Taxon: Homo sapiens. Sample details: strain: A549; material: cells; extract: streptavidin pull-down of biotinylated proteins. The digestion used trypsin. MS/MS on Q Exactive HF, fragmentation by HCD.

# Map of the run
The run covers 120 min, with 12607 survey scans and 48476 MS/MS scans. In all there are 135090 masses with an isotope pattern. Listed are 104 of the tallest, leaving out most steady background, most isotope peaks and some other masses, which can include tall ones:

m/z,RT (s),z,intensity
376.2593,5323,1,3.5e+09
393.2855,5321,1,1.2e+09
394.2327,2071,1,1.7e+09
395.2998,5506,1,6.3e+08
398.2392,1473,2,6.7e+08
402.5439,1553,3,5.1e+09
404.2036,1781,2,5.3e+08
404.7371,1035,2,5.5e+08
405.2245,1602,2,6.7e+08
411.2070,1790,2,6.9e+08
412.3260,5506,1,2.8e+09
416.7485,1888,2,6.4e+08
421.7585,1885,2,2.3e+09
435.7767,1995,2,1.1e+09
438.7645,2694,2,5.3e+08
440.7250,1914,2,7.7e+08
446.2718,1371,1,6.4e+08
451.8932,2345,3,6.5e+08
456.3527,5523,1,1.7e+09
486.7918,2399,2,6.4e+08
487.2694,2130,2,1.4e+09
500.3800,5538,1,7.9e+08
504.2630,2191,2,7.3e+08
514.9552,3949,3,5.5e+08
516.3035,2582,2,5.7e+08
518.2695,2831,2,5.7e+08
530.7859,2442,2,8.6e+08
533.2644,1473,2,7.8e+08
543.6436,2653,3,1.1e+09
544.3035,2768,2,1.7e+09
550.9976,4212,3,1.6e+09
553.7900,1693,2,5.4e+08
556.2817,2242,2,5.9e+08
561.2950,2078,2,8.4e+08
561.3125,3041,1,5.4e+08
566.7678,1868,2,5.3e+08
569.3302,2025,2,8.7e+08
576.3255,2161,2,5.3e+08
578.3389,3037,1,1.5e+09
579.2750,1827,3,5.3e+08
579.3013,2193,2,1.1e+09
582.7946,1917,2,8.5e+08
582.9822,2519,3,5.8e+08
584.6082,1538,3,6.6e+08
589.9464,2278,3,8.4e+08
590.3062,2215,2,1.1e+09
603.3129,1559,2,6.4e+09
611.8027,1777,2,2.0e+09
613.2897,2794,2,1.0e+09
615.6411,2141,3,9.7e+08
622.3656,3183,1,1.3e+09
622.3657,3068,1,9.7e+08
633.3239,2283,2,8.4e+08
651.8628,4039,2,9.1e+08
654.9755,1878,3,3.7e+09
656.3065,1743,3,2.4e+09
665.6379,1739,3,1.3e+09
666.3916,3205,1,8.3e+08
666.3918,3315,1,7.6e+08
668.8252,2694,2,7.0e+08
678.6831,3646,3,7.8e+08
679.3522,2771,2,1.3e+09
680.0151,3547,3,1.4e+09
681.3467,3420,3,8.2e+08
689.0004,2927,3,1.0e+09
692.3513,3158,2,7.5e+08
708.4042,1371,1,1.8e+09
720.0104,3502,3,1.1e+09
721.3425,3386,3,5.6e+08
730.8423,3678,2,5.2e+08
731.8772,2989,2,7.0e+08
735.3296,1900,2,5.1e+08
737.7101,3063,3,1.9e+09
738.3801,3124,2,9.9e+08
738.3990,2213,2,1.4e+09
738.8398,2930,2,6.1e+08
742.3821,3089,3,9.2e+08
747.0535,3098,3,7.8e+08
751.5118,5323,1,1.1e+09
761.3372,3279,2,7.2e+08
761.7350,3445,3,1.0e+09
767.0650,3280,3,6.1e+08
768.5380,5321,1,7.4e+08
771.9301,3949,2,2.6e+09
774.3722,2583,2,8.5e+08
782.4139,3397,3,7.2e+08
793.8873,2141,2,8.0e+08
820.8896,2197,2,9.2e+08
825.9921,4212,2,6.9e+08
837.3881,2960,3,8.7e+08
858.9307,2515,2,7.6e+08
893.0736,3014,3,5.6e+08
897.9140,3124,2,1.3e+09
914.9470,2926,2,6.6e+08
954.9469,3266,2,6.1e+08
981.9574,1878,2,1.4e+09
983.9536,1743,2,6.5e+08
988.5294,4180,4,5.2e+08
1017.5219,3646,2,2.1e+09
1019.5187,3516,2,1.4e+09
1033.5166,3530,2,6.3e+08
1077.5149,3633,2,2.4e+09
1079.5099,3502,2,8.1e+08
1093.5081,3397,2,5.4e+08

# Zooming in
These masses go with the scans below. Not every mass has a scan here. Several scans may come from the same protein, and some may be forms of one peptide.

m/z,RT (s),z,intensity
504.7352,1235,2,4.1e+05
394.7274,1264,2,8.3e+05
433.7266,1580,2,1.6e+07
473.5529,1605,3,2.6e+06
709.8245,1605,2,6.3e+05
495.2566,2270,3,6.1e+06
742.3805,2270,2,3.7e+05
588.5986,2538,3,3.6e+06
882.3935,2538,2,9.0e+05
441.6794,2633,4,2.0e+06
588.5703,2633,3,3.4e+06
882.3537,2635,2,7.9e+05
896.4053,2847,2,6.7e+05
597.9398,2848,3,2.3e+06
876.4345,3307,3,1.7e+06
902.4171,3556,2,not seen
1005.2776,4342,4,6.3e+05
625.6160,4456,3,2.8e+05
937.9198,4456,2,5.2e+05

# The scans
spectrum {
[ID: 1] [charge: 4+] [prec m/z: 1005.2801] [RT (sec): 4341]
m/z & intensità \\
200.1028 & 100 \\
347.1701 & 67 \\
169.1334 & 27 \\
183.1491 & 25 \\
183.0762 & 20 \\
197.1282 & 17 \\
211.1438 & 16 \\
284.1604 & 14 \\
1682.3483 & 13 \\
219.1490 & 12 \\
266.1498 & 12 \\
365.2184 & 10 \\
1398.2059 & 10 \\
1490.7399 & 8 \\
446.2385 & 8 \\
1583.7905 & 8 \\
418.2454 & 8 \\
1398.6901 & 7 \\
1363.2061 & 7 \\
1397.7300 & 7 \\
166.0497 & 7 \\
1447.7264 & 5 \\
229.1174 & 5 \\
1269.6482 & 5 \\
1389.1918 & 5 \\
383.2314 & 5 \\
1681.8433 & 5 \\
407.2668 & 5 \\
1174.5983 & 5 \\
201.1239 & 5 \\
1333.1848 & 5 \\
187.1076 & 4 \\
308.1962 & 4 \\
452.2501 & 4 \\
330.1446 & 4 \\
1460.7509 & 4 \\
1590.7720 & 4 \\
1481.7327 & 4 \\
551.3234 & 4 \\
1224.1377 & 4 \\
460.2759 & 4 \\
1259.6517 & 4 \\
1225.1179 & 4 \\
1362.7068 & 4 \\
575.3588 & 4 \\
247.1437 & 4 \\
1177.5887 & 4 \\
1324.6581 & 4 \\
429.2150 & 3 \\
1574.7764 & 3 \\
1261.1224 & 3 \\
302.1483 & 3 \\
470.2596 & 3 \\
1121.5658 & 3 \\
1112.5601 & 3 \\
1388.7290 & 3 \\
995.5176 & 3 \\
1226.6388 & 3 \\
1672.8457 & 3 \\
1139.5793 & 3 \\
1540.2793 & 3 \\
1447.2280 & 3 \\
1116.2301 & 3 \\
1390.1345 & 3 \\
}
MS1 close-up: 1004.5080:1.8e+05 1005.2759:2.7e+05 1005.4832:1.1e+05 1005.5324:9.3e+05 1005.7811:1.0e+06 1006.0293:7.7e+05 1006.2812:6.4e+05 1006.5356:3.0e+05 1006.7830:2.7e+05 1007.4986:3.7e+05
Peak identities: y4+ 460.2759, y18++ 995.5176, y22++ 1174.5983, y23++ +V 1224.1377, y24++ +A 1259.6517, y25++ +F 1333.1848, y26++ +E 1397.7300, y27++ +V 1447.2280, y28++ +S 1490.7399, y29++ +V 1540.2793, y30++ +S 1583.7905, y32++ +PV 1681.8433, y32+++ 1121.5658, b2+ +AQ 200.1028, b3+ +F 347.1701, b4+ +V 446.2385, y25-NH3++ 1324.6581, y26-NH3++ 1389.1918, y28-H2O++ 1481.7327, y30-H2O++ 1574.7764, y32-H2O++ 1672.8457, b2-NH3+ 183.0762, b3-NH3+ 330.1446, b4-NH3+ 429.2150, a4+ 418.2454, int VP-CO 169.1334, int PL-CO 183.1491, int VS 187.1076, int VP 197.1282, int VE-CO 201.1239, int PL 211.1438, int FV-CO 219.1490, int VE 229.1174, int FV 247.1437, int PVS-H2O 266.1498, int PVS 284.1604, int PLP 308.1962, int VPLP 407.2668, int PVSVS 470.2596, y27++ isotope 1447.7264, y32++ isotope 1682.3483
Candidate: AQFVPLPVSVSVEFAVAATDCIAKEVVDP[Oxidation]TKCNLLAEK [long shot, 30%]
From: Alpha-2-HS-glycoprotein (AHSG, P12763, Bos taurus), a common contaminant, if the peptide is right

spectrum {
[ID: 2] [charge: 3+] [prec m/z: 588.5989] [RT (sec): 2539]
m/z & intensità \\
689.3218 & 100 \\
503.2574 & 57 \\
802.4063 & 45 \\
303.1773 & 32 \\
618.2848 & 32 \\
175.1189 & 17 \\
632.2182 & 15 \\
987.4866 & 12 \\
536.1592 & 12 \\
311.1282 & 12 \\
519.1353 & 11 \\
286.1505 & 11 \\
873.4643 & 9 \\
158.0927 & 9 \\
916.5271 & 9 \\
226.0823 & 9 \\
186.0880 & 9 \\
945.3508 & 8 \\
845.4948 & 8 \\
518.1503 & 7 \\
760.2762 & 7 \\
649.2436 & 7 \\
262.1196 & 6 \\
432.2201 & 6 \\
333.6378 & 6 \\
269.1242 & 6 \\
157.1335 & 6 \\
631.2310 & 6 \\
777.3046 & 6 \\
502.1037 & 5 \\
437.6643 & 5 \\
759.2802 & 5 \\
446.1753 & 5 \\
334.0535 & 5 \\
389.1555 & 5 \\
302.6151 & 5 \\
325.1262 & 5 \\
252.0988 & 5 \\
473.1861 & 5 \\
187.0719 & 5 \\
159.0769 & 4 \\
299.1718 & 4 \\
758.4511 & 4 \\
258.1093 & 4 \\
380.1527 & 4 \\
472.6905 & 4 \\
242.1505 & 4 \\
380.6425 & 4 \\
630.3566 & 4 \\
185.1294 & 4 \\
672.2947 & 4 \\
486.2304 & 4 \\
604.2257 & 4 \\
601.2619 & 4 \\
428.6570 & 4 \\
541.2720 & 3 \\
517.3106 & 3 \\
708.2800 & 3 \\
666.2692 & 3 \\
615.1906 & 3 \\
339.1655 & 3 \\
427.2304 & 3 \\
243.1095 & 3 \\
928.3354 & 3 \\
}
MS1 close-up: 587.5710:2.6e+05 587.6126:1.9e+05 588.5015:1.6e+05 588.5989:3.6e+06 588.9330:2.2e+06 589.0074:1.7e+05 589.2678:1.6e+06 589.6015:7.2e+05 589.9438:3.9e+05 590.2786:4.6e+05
Peak identities: y1+ +R 175.1189, y2+ +Q 303.1773, y3+ +E 432.2201, y4+ +A 503.2574, y5+ +D 618.2848, y6+ +A 689.3218, y7+ +I 802.4063, y9+ +NA 987.4866, b4+ 536.1592, b5+ +L 649.2436, b6+ +Q 777.3046, y1-NH3+ 158.0927, y2-NH3+ 286.1505, y4-NH3+ 486.2304, y5-NH3+ 601.2619, y6-NH3+ 672.2947, b2-NH3+ 334.0535, b4-H2O+ 518.1503, b4-NH3+ 519.1353, b5-H2O+ 631.2310, b5-NH3+ 632.2182, b6-NH3+ 760.2762, b8-NH3+ 945.3508, int AI-CO 157.1335, int AD-CO 159.0769, int AI 185.1294, int AN 186.0880, int AD 187.0719, int LQ 242.1505, int QN 243.1095, int EQ 258.1093, int ANL 299.1718, int ANLQ 427.2304
Candidate: QC[Cysteinyl]ANLQNAIADAEQR [very likely, 90%]
From: Keratin, type II cytoskeletal 5 (KRT5, P13647) (or a close relative), a common contaminant

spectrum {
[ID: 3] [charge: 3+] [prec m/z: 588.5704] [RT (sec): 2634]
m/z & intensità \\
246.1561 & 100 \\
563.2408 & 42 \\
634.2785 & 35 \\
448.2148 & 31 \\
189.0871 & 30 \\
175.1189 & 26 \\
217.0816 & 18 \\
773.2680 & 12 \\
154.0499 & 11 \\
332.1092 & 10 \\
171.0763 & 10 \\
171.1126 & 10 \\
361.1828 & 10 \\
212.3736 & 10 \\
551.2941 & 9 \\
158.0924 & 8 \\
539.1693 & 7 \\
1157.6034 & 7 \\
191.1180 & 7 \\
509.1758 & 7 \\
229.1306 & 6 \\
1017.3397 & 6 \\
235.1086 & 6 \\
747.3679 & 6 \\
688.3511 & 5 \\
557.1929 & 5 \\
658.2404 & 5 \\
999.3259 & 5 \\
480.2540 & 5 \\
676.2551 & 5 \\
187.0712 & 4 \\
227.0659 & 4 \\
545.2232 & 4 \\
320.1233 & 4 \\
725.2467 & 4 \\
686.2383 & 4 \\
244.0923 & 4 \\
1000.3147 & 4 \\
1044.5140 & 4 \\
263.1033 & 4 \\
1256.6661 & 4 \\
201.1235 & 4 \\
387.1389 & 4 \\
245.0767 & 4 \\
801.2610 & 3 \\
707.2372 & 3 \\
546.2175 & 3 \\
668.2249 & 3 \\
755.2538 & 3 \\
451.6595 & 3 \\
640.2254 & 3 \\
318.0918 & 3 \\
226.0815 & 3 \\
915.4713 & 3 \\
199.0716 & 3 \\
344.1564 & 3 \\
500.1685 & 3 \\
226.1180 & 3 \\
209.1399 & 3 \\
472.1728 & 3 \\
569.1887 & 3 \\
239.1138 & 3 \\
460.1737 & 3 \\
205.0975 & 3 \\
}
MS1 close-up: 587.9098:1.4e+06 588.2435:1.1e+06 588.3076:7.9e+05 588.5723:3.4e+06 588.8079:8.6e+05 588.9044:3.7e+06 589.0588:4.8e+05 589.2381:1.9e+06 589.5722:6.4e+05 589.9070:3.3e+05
Peak identities: y1+ +R 175.1189, y2+ +A 246.1561, y3+ +D 361.1828, y4+ +S 448.2148, y5+ +D 563.2408, y6+ +A 634.2785, y7+ +L 747.3679, b2+ +SE 217.0816, b7+ 773.2680, b9+ +ED 1017.3397, y1-NH3+ 158.0924, y2-NH3+ 229.1306, y3-NH3+ 344.1564, y5-NH3+ 546.2175, b2-H2O+ 199.0716, b7-H2O+ 755.2538, b9-H2O+ 999.3259, b9-NH3+ 1000.3147, a2+ 189.0871, int AD 187.0712, int FG 205.0975, int NE-H2O 226.0815, int ED-H2O 227.0659, int NE 244.0923, int ED 245.0767, int DSD 318.0918
Candidate: SEDFGVNEDLADSDAR, carrying an aluminium ion in place of three protons (+23.958 Da) at an undetermined site [very likely, 90%]
From: Annexin A1 (ANXA1, P04083)

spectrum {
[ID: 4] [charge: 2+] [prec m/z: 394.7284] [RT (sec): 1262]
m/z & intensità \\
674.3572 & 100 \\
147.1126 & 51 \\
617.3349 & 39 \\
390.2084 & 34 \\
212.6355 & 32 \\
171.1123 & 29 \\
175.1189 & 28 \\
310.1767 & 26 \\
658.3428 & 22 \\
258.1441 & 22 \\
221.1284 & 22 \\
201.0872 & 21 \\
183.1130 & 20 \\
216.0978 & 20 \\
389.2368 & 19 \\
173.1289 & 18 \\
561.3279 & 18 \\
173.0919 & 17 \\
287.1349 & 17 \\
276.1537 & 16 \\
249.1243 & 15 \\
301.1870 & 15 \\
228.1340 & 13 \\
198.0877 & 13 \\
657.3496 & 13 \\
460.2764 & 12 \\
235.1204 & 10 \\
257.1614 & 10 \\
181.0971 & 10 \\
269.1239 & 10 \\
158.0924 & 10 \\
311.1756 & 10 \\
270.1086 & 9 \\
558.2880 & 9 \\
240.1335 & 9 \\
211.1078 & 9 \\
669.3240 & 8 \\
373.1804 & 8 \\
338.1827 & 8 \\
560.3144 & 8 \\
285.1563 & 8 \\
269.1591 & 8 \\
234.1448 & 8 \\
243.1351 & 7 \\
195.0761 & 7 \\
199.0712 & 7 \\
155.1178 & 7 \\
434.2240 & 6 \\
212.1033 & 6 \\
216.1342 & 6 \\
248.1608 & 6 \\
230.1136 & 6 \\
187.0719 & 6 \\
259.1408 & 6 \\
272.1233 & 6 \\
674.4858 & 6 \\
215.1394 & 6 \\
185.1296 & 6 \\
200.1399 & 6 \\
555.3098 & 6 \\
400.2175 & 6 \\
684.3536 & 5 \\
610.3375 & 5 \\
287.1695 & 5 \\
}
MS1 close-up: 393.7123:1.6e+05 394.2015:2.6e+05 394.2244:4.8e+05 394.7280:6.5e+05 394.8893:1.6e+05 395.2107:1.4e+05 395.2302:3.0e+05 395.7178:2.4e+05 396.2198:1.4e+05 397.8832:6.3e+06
Peak identities: y1+ +K 147.1126, y2+ +E 276.1537, y3+ +L 389.2368, y4+ +A 460.2764, y5+ +T 561.3279, b2+ +NI 228.1340, b4+ +TA 400.2175, y2-H2O+ 258.1441, b2-NH3+ 211.1078, b3-H2O+ 311.1756, a2+ 200.1399, a3+ 301.1870
Candidate: NITALEK [toss-up, 50%] or NTIALEK [toss-up, 45%]
From: Tektin-1 (TEKT1, Q969V4), if the peptide is right

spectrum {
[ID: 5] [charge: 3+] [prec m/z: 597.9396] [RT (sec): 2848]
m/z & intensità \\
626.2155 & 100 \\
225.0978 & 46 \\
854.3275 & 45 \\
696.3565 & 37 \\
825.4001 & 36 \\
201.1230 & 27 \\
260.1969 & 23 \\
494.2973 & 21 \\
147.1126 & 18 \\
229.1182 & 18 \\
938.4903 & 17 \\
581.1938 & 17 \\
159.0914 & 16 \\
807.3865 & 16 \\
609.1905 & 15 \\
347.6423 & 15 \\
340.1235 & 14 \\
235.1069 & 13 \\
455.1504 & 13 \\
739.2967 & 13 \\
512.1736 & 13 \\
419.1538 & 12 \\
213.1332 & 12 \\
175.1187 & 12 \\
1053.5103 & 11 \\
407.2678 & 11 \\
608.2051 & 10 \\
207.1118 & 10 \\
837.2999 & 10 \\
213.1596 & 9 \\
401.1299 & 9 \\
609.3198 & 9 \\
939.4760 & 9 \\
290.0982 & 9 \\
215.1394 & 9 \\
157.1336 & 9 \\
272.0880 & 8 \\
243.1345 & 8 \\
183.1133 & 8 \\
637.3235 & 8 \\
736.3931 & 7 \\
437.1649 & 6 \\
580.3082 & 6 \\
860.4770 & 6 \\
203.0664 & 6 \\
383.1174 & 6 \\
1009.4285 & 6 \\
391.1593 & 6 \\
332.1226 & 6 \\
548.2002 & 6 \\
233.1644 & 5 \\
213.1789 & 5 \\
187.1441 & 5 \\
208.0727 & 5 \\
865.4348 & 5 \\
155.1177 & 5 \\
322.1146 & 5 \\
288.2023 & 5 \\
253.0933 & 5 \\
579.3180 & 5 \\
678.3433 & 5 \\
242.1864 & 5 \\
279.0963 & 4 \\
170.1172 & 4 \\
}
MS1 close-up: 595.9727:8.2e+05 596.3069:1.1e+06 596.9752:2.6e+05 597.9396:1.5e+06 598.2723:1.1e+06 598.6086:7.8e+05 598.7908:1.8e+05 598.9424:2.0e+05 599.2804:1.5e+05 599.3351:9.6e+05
Peak identities: y1+ +K 147.1126, y2+ +L 260.1969, y3+ +F 407.2678, y4+ +S 494.2973, y5+ +D 609.3198, y6+ +S 696.3565, y7+ +E 825.4001, y8+ +L 938.4903, y9+ +D 1053.5103, b2+ +SH 225.0978, b3+ +D 340.1235, b4+ +D 455.1504, b5+ +G 512.1736, b6+ +N 626.2155, b7+ +I 739.2967, b8+ +D 854.3275, y2-H2O+ 242.1864, y6-H2O+ 678.3433, y7-H2O+ 807.3865, b3-H2O+ 322.1146, b6-H2O+ 608.2051, b6-NH3+ 609.1905, b8-NH3+ 837.2999, b8-NH3++ 419.1538, int ID-CO 201.1230, int SD 203.0664, int SF-CO 207.1118, int LE-CO 215.1394, int ID 229.1182, int SF 235.1069, int LE 243.1345, int HD 253.0933, int SDS-H2O 272.0880, int SDS 290.0982, int SDSF 437.1649
Candidate: SHDDGNIDLESDSFLK [near certain, 99%]
From: Protein SON (SON, P18583)

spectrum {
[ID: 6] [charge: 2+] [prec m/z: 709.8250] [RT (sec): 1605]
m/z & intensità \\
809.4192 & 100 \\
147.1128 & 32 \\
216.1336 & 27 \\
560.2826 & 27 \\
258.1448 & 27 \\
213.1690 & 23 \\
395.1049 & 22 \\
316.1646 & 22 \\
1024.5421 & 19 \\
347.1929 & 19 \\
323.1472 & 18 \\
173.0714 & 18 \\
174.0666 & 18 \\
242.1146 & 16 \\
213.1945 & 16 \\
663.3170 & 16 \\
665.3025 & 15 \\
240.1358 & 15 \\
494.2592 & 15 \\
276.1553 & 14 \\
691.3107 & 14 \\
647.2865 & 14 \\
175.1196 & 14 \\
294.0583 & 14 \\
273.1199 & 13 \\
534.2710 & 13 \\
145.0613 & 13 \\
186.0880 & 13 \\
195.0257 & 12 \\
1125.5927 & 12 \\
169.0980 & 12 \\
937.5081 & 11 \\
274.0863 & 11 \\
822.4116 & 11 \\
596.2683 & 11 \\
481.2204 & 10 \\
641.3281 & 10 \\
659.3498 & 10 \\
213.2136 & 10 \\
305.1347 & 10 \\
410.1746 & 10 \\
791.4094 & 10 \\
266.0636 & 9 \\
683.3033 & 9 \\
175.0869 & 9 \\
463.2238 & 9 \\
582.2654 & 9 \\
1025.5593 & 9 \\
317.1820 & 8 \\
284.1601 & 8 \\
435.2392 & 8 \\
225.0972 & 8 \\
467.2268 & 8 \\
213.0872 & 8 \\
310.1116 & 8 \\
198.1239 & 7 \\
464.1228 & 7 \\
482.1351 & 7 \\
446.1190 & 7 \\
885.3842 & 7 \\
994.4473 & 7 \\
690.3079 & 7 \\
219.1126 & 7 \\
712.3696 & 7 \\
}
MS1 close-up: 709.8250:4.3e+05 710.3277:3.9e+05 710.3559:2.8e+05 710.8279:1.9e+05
Peak identities: y1+ +K 147.1128, y2+ +E 276.1553, y3+ +A 347.1929, y4+ +F 494.2592, y5+ +F 641.3281, y6+ +A 712.3696, y7+ +P 809.4192, y8+ +K 937.5081, y9+ +S 1024.5421, y10+ +T 1125.5927, b2+ +C[Cysteinyl]A 294.0583, b3+ +T 395.1049, b4+ +S 482.1351, y2-H2O+ 258.1448, y7-H2O+ 791.4094, b4-H2O+ 464.1228, a1+ 195.0257, a2+ 266.0636, int PAF 316.1646, int TSK 317.1820, int PAFFA 534.2710, int PAFFAE 663.3170
Candidate: C[Cysteinyl]ATSKPAFFAEK [very likely, 85%]
From: Annexin A1 (ANXA1, P04083)

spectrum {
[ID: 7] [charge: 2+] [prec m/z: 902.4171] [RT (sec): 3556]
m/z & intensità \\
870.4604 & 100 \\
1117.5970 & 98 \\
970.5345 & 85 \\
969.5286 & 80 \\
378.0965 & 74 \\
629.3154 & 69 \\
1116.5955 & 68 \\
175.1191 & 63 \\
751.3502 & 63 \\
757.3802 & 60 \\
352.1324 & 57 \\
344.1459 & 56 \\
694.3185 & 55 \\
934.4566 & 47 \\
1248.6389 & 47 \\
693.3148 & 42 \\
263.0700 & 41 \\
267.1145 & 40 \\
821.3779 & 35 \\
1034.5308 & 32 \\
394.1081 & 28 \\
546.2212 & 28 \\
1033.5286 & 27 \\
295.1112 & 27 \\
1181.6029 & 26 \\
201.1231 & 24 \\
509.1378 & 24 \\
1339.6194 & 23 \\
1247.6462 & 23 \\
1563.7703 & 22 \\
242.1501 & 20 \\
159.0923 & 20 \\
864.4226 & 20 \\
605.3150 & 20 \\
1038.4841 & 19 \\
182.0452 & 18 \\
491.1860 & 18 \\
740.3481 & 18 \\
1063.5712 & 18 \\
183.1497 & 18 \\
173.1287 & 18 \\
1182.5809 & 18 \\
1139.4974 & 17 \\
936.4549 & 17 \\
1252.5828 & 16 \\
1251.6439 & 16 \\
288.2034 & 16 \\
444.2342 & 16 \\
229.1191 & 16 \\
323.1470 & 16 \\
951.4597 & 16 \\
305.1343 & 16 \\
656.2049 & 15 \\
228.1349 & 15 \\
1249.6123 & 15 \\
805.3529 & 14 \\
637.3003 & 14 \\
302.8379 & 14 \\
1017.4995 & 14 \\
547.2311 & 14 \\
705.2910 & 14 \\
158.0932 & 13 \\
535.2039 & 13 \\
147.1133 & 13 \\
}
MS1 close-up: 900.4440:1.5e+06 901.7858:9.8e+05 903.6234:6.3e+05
Peak identities: y1+ +K 147.1133, y5+ 605.3150, y9+ 1139.4974, y10+ +L 1252.5828, y11+ +S 1339.6194, b2+ +MY 295.1112, b3+ +G 352.1324, a2+ 267.1145
Candidate: MYGISLC[Cysteinyl]QAILDETK [long shot, 35%]
From: Annexin A1 (ANXA1, P04083), if the peptide is right

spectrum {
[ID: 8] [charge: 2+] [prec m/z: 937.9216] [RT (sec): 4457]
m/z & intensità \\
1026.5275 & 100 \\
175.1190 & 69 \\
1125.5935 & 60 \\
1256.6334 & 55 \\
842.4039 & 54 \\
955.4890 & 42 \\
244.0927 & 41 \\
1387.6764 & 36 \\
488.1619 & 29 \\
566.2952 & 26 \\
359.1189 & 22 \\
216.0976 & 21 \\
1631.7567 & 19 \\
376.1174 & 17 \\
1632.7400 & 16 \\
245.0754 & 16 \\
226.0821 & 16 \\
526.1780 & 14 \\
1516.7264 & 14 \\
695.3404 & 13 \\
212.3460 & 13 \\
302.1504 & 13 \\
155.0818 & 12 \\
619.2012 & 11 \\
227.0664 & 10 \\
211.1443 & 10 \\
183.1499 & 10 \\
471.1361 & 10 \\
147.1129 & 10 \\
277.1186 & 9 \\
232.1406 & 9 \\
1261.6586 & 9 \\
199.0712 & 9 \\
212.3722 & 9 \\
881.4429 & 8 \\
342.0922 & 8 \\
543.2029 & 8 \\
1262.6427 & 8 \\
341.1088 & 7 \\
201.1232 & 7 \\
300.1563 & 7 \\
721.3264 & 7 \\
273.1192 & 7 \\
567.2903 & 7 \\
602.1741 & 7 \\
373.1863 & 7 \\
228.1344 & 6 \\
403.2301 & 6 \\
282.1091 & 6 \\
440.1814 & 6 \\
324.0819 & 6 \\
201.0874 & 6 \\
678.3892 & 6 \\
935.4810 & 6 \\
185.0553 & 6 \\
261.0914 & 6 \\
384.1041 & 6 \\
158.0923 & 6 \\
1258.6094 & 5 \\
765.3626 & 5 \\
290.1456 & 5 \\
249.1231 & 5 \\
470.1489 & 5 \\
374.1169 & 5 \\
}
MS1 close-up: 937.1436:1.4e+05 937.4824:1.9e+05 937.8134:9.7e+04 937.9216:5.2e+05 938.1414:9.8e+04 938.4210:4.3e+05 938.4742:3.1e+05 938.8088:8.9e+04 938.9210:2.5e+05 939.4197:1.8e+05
Peak identities: y1+ +R 175.1190, y2+ +D 290.1456, y3+ +I 403.2301, y4+ +Y 566.2952, y5+ +E 695.3404, y6+ +F 842.4039, y7+ +I 955.4890, y8+ +A 1026.5275, y9+ +V 1125.5935, y10+ +M 1256.6334, y11+ +M 1387.6764, y12+ +E 1516.7264, y13+ +D 1631.7567, b2+ +NE 244.0927, b3+ +D 359.1189, b4+ +E 488.1619, b5+ +M 619.2012, y1-NH3+ 158.0923, y2-NH3+ 273.1192, b2-H2O+ 226.0821, b2-NH3+ 227.0664, b3-H2O+ 341.1088, b3-NH3+ 342.0922, b4-H2O+ 470.1489, b4-NH3+ 471.1361, b5-NH3+ 602.1741, a2+ 216.0976, int ED 245.0754, int FE-CO 249.1231, int EM 261.0914, int FE 277.1186, int EDE 374.1169, int DEM 376.1174, int FEY 440.1814
Candidate: NEDEMMVAIFEYIDR [near certain, 99%]
From: 5'-3' exoribonuclease 2 (XRN2, Q9H0D6)

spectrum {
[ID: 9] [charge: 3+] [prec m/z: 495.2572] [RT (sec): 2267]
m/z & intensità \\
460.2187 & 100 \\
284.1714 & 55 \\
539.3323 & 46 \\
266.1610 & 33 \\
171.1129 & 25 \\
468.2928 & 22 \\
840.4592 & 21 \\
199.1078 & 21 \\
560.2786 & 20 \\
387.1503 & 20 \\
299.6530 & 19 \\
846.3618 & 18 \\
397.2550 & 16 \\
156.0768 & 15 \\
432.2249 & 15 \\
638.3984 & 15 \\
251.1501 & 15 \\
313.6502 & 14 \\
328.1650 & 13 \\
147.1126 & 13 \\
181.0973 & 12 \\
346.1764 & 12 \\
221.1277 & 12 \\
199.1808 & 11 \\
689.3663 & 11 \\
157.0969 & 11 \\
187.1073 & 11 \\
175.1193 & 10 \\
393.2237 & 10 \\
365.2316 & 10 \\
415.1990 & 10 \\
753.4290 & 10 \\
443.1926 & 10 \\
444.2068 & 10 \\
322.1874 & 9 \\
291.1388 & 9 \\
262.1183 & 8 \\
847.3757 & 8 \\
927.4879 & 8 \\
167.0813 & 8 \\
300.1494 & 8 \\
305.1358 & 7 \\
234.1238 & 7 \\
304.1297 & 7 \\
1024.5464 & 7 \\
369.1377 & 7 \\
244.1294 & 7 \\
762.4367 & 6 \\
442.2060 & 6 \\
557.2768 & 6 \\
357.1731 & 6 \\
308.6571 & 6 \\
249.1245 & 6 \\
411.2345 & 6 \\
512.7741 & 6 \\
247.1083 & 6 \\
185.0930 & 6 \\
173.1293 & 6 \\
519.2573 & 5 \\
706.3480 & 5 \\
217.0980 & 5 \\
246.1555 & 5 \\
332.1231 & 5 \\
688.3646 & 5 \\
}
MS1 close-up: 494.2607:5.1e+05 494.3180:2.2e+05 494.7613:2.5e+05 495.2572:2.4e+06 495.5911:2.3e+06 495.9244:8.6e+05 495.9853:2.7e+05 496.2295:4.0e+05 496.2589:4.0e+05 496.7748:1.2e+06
Peak identities: y1+ +K 147.1126, y2+ +H 284.1714, y3+ +L 397.2550, y4+ +A 468.2928, y5+ +A 539.3323, y6+ +V 638.3984, y7+ +D 753.4290, y8+ +S 840.4592, y9+ +S 927.4879, y10+ +P 1024.5464, y10++ 512.7741, b2+ +PT 199.1078, b3+ +F 346.1764, b4+ +N 460.2187, b5+ +P 557.2768, b8+ +SSD 846.3618, y2-H2O+ 266.1610, b2-H2O+ 181.0973, b3-H2O+ 328.1650, b4-H2O+ 442.2060, b4-NH3+ 443.1926, a2+ 171.1129, a4+ 432.2249, int PS-CO 157.0969, int PS-H2O 167.0813, int PS 185.0930, int TF-CO 221.1277, int FN-CO 234.1238, int TF 249.1245, int LH 251.1501, int FN 262.1183, int ALH 322.1874, int PSSD 387.1503, int AALH 393.2237
Candidate: PTFNPSSDVAALHK [near certain, 99%]
From: Annexin A1 (ANXA1, P04083)

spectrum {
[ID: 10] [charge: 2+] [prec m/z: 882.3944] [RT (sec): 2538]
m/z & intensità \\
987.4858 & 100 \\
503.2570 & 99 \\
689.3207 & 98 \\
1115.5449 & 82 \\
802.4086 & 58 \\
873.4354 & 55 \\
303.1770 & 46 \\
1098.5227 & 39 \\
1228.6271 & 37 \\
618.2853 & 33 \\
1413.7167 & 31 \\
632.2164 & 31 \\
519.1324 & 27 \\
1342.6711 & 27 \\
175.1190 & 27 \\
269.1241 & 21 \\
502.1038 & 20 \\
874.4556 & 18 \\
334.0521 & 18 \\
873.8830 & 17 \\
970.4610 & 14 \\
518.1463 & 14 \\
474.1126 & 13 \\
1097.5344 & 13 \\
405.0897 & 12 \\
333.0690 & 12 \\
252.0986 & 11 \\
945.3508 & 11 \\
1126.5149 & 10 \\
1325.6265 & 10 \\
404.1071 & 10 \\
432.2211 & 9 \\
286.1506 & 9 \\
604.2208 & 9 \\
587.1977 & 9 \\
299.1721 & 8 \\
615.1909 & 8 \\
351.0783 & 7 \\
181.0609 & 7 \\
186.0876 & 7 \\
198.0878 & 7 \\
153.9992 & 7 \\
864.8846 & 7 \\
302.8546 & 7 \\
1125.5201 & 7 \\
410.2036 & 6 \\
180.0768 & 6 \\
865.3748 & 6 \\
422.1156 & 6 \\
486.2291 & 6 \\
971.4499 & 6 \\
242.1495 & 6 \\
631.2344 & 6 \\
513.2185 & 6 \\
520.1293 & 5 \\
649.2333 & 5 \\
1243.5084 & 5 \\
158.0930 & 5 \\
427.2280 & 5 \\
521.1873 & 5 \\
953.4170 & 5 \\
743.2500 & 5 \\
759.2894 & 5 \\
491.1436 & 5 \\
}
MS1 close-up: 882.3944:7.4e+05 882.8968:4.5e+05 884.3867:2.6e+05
Same neutral mass as scan 2, at another charge and at about the same time. The peaks in common include scan 2's y1+, y2+, y3+, y4+, y5+, y6+, y7+ and y9+.
Peak identities: y1+ +R 175.1190, y2+ +Q 303.1770, y3+ +E 432.2211, y4+ +A 503.2570, y5+ +D 618.2853, y6+ +A 689.3207, y7+ +I 802.4086, y8+ +A 873.4354, y9+ +N 987.4858, y10+ +Q 1115.5449, y11+ +L 1228.6271, y12+ +N 1342.6711, y13+ +A 1413.7167, b2+ +QC[Cysteinyl] 351.0783, b3+ +A 422.1156, y1-NH3+ 158.0930, y2-NH3+ 286.1506, y4-NH3+ 486.2291, y9-NH3+ 970.4610, y10-H2O+ 1097.5344, y10-NH3+ 1098.5227, b2-H2O+ 333.0690, b2-NH3+ 334.0521, b3-H2O+ 404.1071, b3-NH3+ 405.0897, b4-H2O+ 518.1463, b4-NH3+ 519.1324, b5-H2O+ 631.2344, b5-NH3+ 632.2164, b6-H2O+ 759.2894, b8-NH3+ 945.3508, b11-H2O+ 1243.5084, parent-NH3++ 873.8830, int AN 186.0876, int LQ 242.1495, int ANL 299.1721, int ANLQ 427.2280, int C[Cysteinyl]ANL 521.1873
Candidate: QC[Cysteinyl]ANLQNAIADAEQR [very likely, 90%]
From: Keratin, type II cytoskeletal 5 (KRT5, P13647) (or a close relative), a common contaminant

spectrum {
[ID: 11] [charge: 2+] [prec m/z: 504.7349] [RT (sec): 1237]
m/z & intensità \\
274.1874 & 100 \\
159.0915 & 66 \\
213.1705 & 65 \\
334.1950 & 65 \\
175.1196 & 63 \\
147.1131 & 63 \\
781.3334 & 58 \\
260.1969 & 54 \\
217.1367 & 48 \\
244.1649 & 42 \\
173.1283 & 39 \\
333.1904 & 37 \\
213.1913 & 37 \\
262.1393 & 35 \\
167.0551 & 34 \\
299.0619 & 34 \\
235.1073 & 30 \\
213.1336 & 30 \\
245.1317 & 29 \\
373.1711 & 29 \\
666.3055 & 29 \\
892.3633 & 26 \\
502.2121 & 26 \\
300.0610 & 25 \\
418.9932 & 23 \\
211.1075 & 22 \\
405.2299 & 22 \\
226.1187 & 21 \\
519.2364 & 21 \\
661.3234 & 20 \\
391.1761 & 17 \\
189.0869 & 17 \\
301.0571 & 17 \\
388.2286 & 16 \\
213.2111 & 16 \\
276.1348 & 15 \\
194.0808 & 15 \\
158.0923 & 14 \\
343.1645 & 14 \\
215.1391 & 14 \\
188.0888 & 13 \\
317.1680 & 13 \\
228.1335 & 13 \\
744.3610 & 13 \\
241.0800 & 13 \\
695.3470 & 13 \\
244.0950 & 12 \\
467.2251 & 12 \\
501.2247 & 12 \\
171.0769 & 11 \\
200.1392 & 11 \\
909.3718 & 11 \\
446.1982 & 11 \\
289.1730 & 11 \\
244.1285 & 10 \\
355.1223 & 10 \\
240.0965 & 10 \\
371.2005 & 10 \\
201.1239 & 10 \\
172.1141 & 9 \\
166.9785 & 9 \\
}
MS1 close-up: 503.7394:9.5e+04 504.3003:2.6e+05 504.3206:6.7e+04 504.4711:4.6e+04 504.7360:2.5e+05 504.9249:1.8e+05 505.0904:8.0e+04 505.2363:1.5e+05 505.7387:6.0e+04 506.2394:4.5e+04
Peak identities: y1+ +K 147.1131, y2+ +D 262.1393, y3+ +E 391.1761, y4+ +Q 519.2364, y5+ +F 666.3055, y6+ +D 781.3334, b2+ +VQ 228.1335, b3+ +D 343.1645, y2-H2O+ 244.1285, y3-H2O+ 373.1711, y4-H2O+ 501.2247, y4-NH3+ 502.2121, y7-NH3+ 892.3633, y7-H2O++ 446.1982, b2-NH3+ 211.1075, a2+ 200.1392
Candidate: VQDFQEDK [near certain, 99%]
From: Phytanoyl-CoA dioxygenase, peroxisomal (PHYH, O14832)

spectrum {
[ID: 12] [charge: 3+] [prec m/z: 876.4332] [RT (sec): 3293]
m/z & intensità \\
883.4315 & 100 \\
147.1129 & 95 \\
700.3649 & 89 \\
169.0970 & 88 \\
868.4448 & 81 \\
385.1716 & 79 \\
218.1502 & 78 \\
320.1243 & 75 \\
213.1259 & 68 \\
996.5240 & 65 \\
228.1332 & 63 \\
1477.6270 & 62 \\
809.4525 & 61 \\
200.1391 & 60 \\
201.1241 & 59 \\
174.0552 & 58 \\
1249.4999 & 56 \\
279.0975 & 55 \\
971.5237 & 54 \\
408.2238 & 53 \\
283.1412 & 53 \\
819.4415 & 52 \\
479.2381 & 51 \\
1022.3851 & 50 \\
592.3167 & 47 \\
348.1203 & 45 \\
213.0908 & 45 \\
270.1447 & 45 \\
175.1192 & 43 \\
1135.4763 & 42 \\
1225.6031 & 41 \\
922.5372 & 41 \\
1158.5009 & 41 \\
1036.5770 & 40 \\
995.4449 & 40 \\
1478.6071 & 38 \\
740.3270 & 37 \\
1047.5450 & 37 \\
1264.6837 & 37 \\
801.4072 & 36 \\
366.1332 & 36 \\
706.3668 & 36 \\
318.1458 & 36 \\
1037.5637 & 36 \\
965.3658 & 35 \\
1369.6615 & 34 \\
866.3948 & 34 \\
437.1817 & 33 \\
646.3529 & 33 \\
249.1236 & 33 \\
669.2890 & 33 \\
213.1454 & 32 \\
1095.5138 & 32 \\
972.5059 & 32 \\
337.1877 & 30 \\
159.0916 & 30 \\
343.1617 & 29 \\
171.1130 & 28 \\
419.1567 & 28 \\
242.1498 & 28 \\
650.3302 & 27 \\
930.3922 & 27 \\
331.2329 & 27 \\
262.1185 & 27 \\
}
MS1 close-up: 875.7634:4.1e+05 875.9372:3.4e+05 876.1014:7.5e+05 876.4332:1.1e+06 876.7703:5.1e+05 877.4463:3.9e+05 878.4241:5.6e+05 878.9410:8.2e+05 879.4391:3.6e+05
Peak identities: y1+ +K 147.1129, y2+ +A 218.1502, y3+ +I 331.2329, y7+ 809.4525, y8+ +I 922.5372, y9+ +N 1036.5770, y11+ +DL 1264.6837, b3+ +GDF 320.1243, b8+ 965.3658, b9+ +G 1022.3851, b10+ +I 1135.4763, b11+ +N 1249.4999, b13+ +ID 1477.6270, y2-H2O+ 200.1391, y2-NH3+ 201.1241, int NID 343.1617, int INNH 479.2381
Candidate: GDFYESEHGINIDLNINNHLIAK with an M+1 precursor [likely, 75%] or GDFYESEHGINIDLN[Deamidated]INNHLIAK [long shot, 5%]
From: Protein SON (SON, P18583)

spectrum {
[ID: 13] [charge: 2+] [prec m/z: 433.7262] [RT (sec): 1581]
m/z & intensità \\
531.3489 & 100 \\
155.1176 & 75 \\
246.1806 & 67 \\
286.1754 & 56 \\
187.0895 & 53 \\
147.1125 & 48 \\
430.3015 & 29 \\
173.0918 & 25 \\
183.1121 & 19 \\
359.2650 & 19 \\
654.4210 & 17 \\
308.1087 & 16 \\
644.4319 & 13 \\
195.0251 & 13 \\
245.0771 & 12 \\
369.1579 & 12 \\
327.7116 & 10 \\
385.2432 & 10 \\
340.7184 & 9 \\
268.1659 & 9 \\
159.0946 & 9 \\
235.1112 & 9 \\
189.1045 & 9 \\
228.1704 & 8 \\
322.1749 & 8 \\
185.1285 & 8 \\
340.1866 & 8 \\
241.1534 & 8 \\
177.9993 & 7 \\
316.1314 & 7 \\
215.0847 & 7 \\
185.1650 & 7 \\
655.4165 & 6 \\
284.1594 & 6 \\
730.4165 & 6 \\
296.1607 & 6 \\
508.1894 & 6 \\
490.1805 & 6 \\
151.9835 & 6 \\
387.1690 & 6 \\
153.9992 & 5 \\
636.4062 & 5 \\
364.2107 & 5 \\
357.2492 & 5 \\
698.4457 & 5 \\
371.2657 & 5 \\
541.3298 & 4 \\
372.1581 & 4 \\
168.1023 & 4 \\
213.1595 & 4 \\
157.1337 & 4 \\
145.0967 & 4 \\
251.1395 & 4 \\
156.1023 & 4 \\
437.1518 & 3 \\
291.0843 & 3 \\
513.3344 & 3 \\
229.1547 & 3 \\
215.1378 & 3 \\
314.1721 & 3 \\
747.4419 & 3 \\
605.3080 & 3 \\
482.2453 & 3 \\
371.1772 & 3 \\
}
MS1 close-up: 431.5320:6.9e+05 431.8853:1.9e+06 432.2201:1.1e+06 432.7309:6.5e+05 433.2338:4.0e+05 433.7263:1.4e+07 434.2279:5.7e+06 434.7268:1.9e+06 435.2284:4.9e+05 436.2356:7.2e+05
Peak identities: y1+ +K 147.1125, y2+ +V 246.1806, y3+ +I 359.2650, y4+ +A 430.3015, y5+ +T 531.3489, y6+ +L 644.4319, b3+ +C[Cysteinyl]LT 437.1518, b4+ +A 508.1894, y2-H2O+ 228.1704, y2-NH3+ 229.1547, y5-H2O+ 513.3344, b4-H2O+ 490.1805, a1+ 195.0251, a2+ 308.1087, int LTA-H2O 268.1659, int LTA 286.1754, int TAIV 385.2432
Candidate: C[Cysteinyl]LTAIVK [very likely, 90%]
From: Annexin A1 (ANXA1, P04083)

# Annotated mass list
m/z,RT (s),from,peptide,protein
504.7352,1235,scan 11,VQDFQEDK,PHYH
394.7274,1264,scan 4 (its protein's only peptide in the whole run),NITALEK (only a guess),"TEKT1, if the peptide is right (rests on one peptide)"
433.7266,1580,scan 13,C[Cysteinyl]LTAIVK,ANXA1
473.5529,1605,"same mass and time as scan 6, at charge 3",C[Cysteinyl]ATSKPAFFAEK,ANXA1
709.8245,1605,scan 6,C[Cysteinyl]ATSKPAFFAEK,ANXA1
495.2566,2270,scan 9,PTFNPSSDVAALHK,ANXA1
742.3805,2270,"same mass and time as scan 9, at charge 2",PTFNPSSDVAALHK,ANXA1
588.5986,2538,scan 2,QC[Cysteinyl]ANLQNAIADAEQR,"KRT5 (or a close relative), a contaminant"
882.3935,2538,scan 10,QC[Cysteinyl]ANLQNAIADAEQR,"KRT5 (or a close relative), a contaminant"
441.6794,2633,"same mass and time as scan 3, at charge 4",SEDFGVNEDLADSDAR + an aluminium ion in place of three protons (+23.958 Da) (site open),ANXA1
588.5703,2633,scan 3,SEDFGVNEDLADSDAR with an aluminium ion in place of three protons (+23.958 Da); the site is not settled,ANXA1
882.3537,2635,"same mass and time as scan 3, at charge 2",SEDFGVNEDLADSDAR + an aluminium ion in place of three protons (+23.958 Da) (site open),ANXA1
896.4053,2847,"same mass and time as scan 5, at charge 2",SHDDGNIDLESDSFLK,SON
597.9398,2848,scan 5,SHDDGNIDLESDSFLK,SON
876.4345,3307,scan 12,GDFYESEHGINIDLNINNHLIAK with an M+1 precursor (modification uncertain),SON
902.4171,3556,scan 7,MYGISLC[Cysteinyl]QAILDETK (only a guess),"ANXA1, if the peptide is right"
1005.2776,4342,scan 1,AQFVPLPVSVSVEFAVAATDCIAKEVVDP[Oxidation]TKCNLLAEK (only a guess),"AHSG of Bos taurus, a contaminant, if the peptide is right"
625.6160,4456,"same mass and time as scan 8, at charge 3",NEDEMMVAIFEYIDR,XRN2
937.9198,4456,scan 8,NEDEMMVAIFEYIDR,XRN2

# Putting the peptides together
- Scans 3, 6, 9 and 13: 4 peptides of Annexin A1 (ANXA1, P04083). These scans cover residues 40-53, 189-204 and 263-281 of its 346 residues. Scan 7 may belong here too.
- Scans 5 and 12: 2 peptides of Protein SON (SON, P18583). These scans cover residues 142-157 and 1521-1543 of its 2426 residues.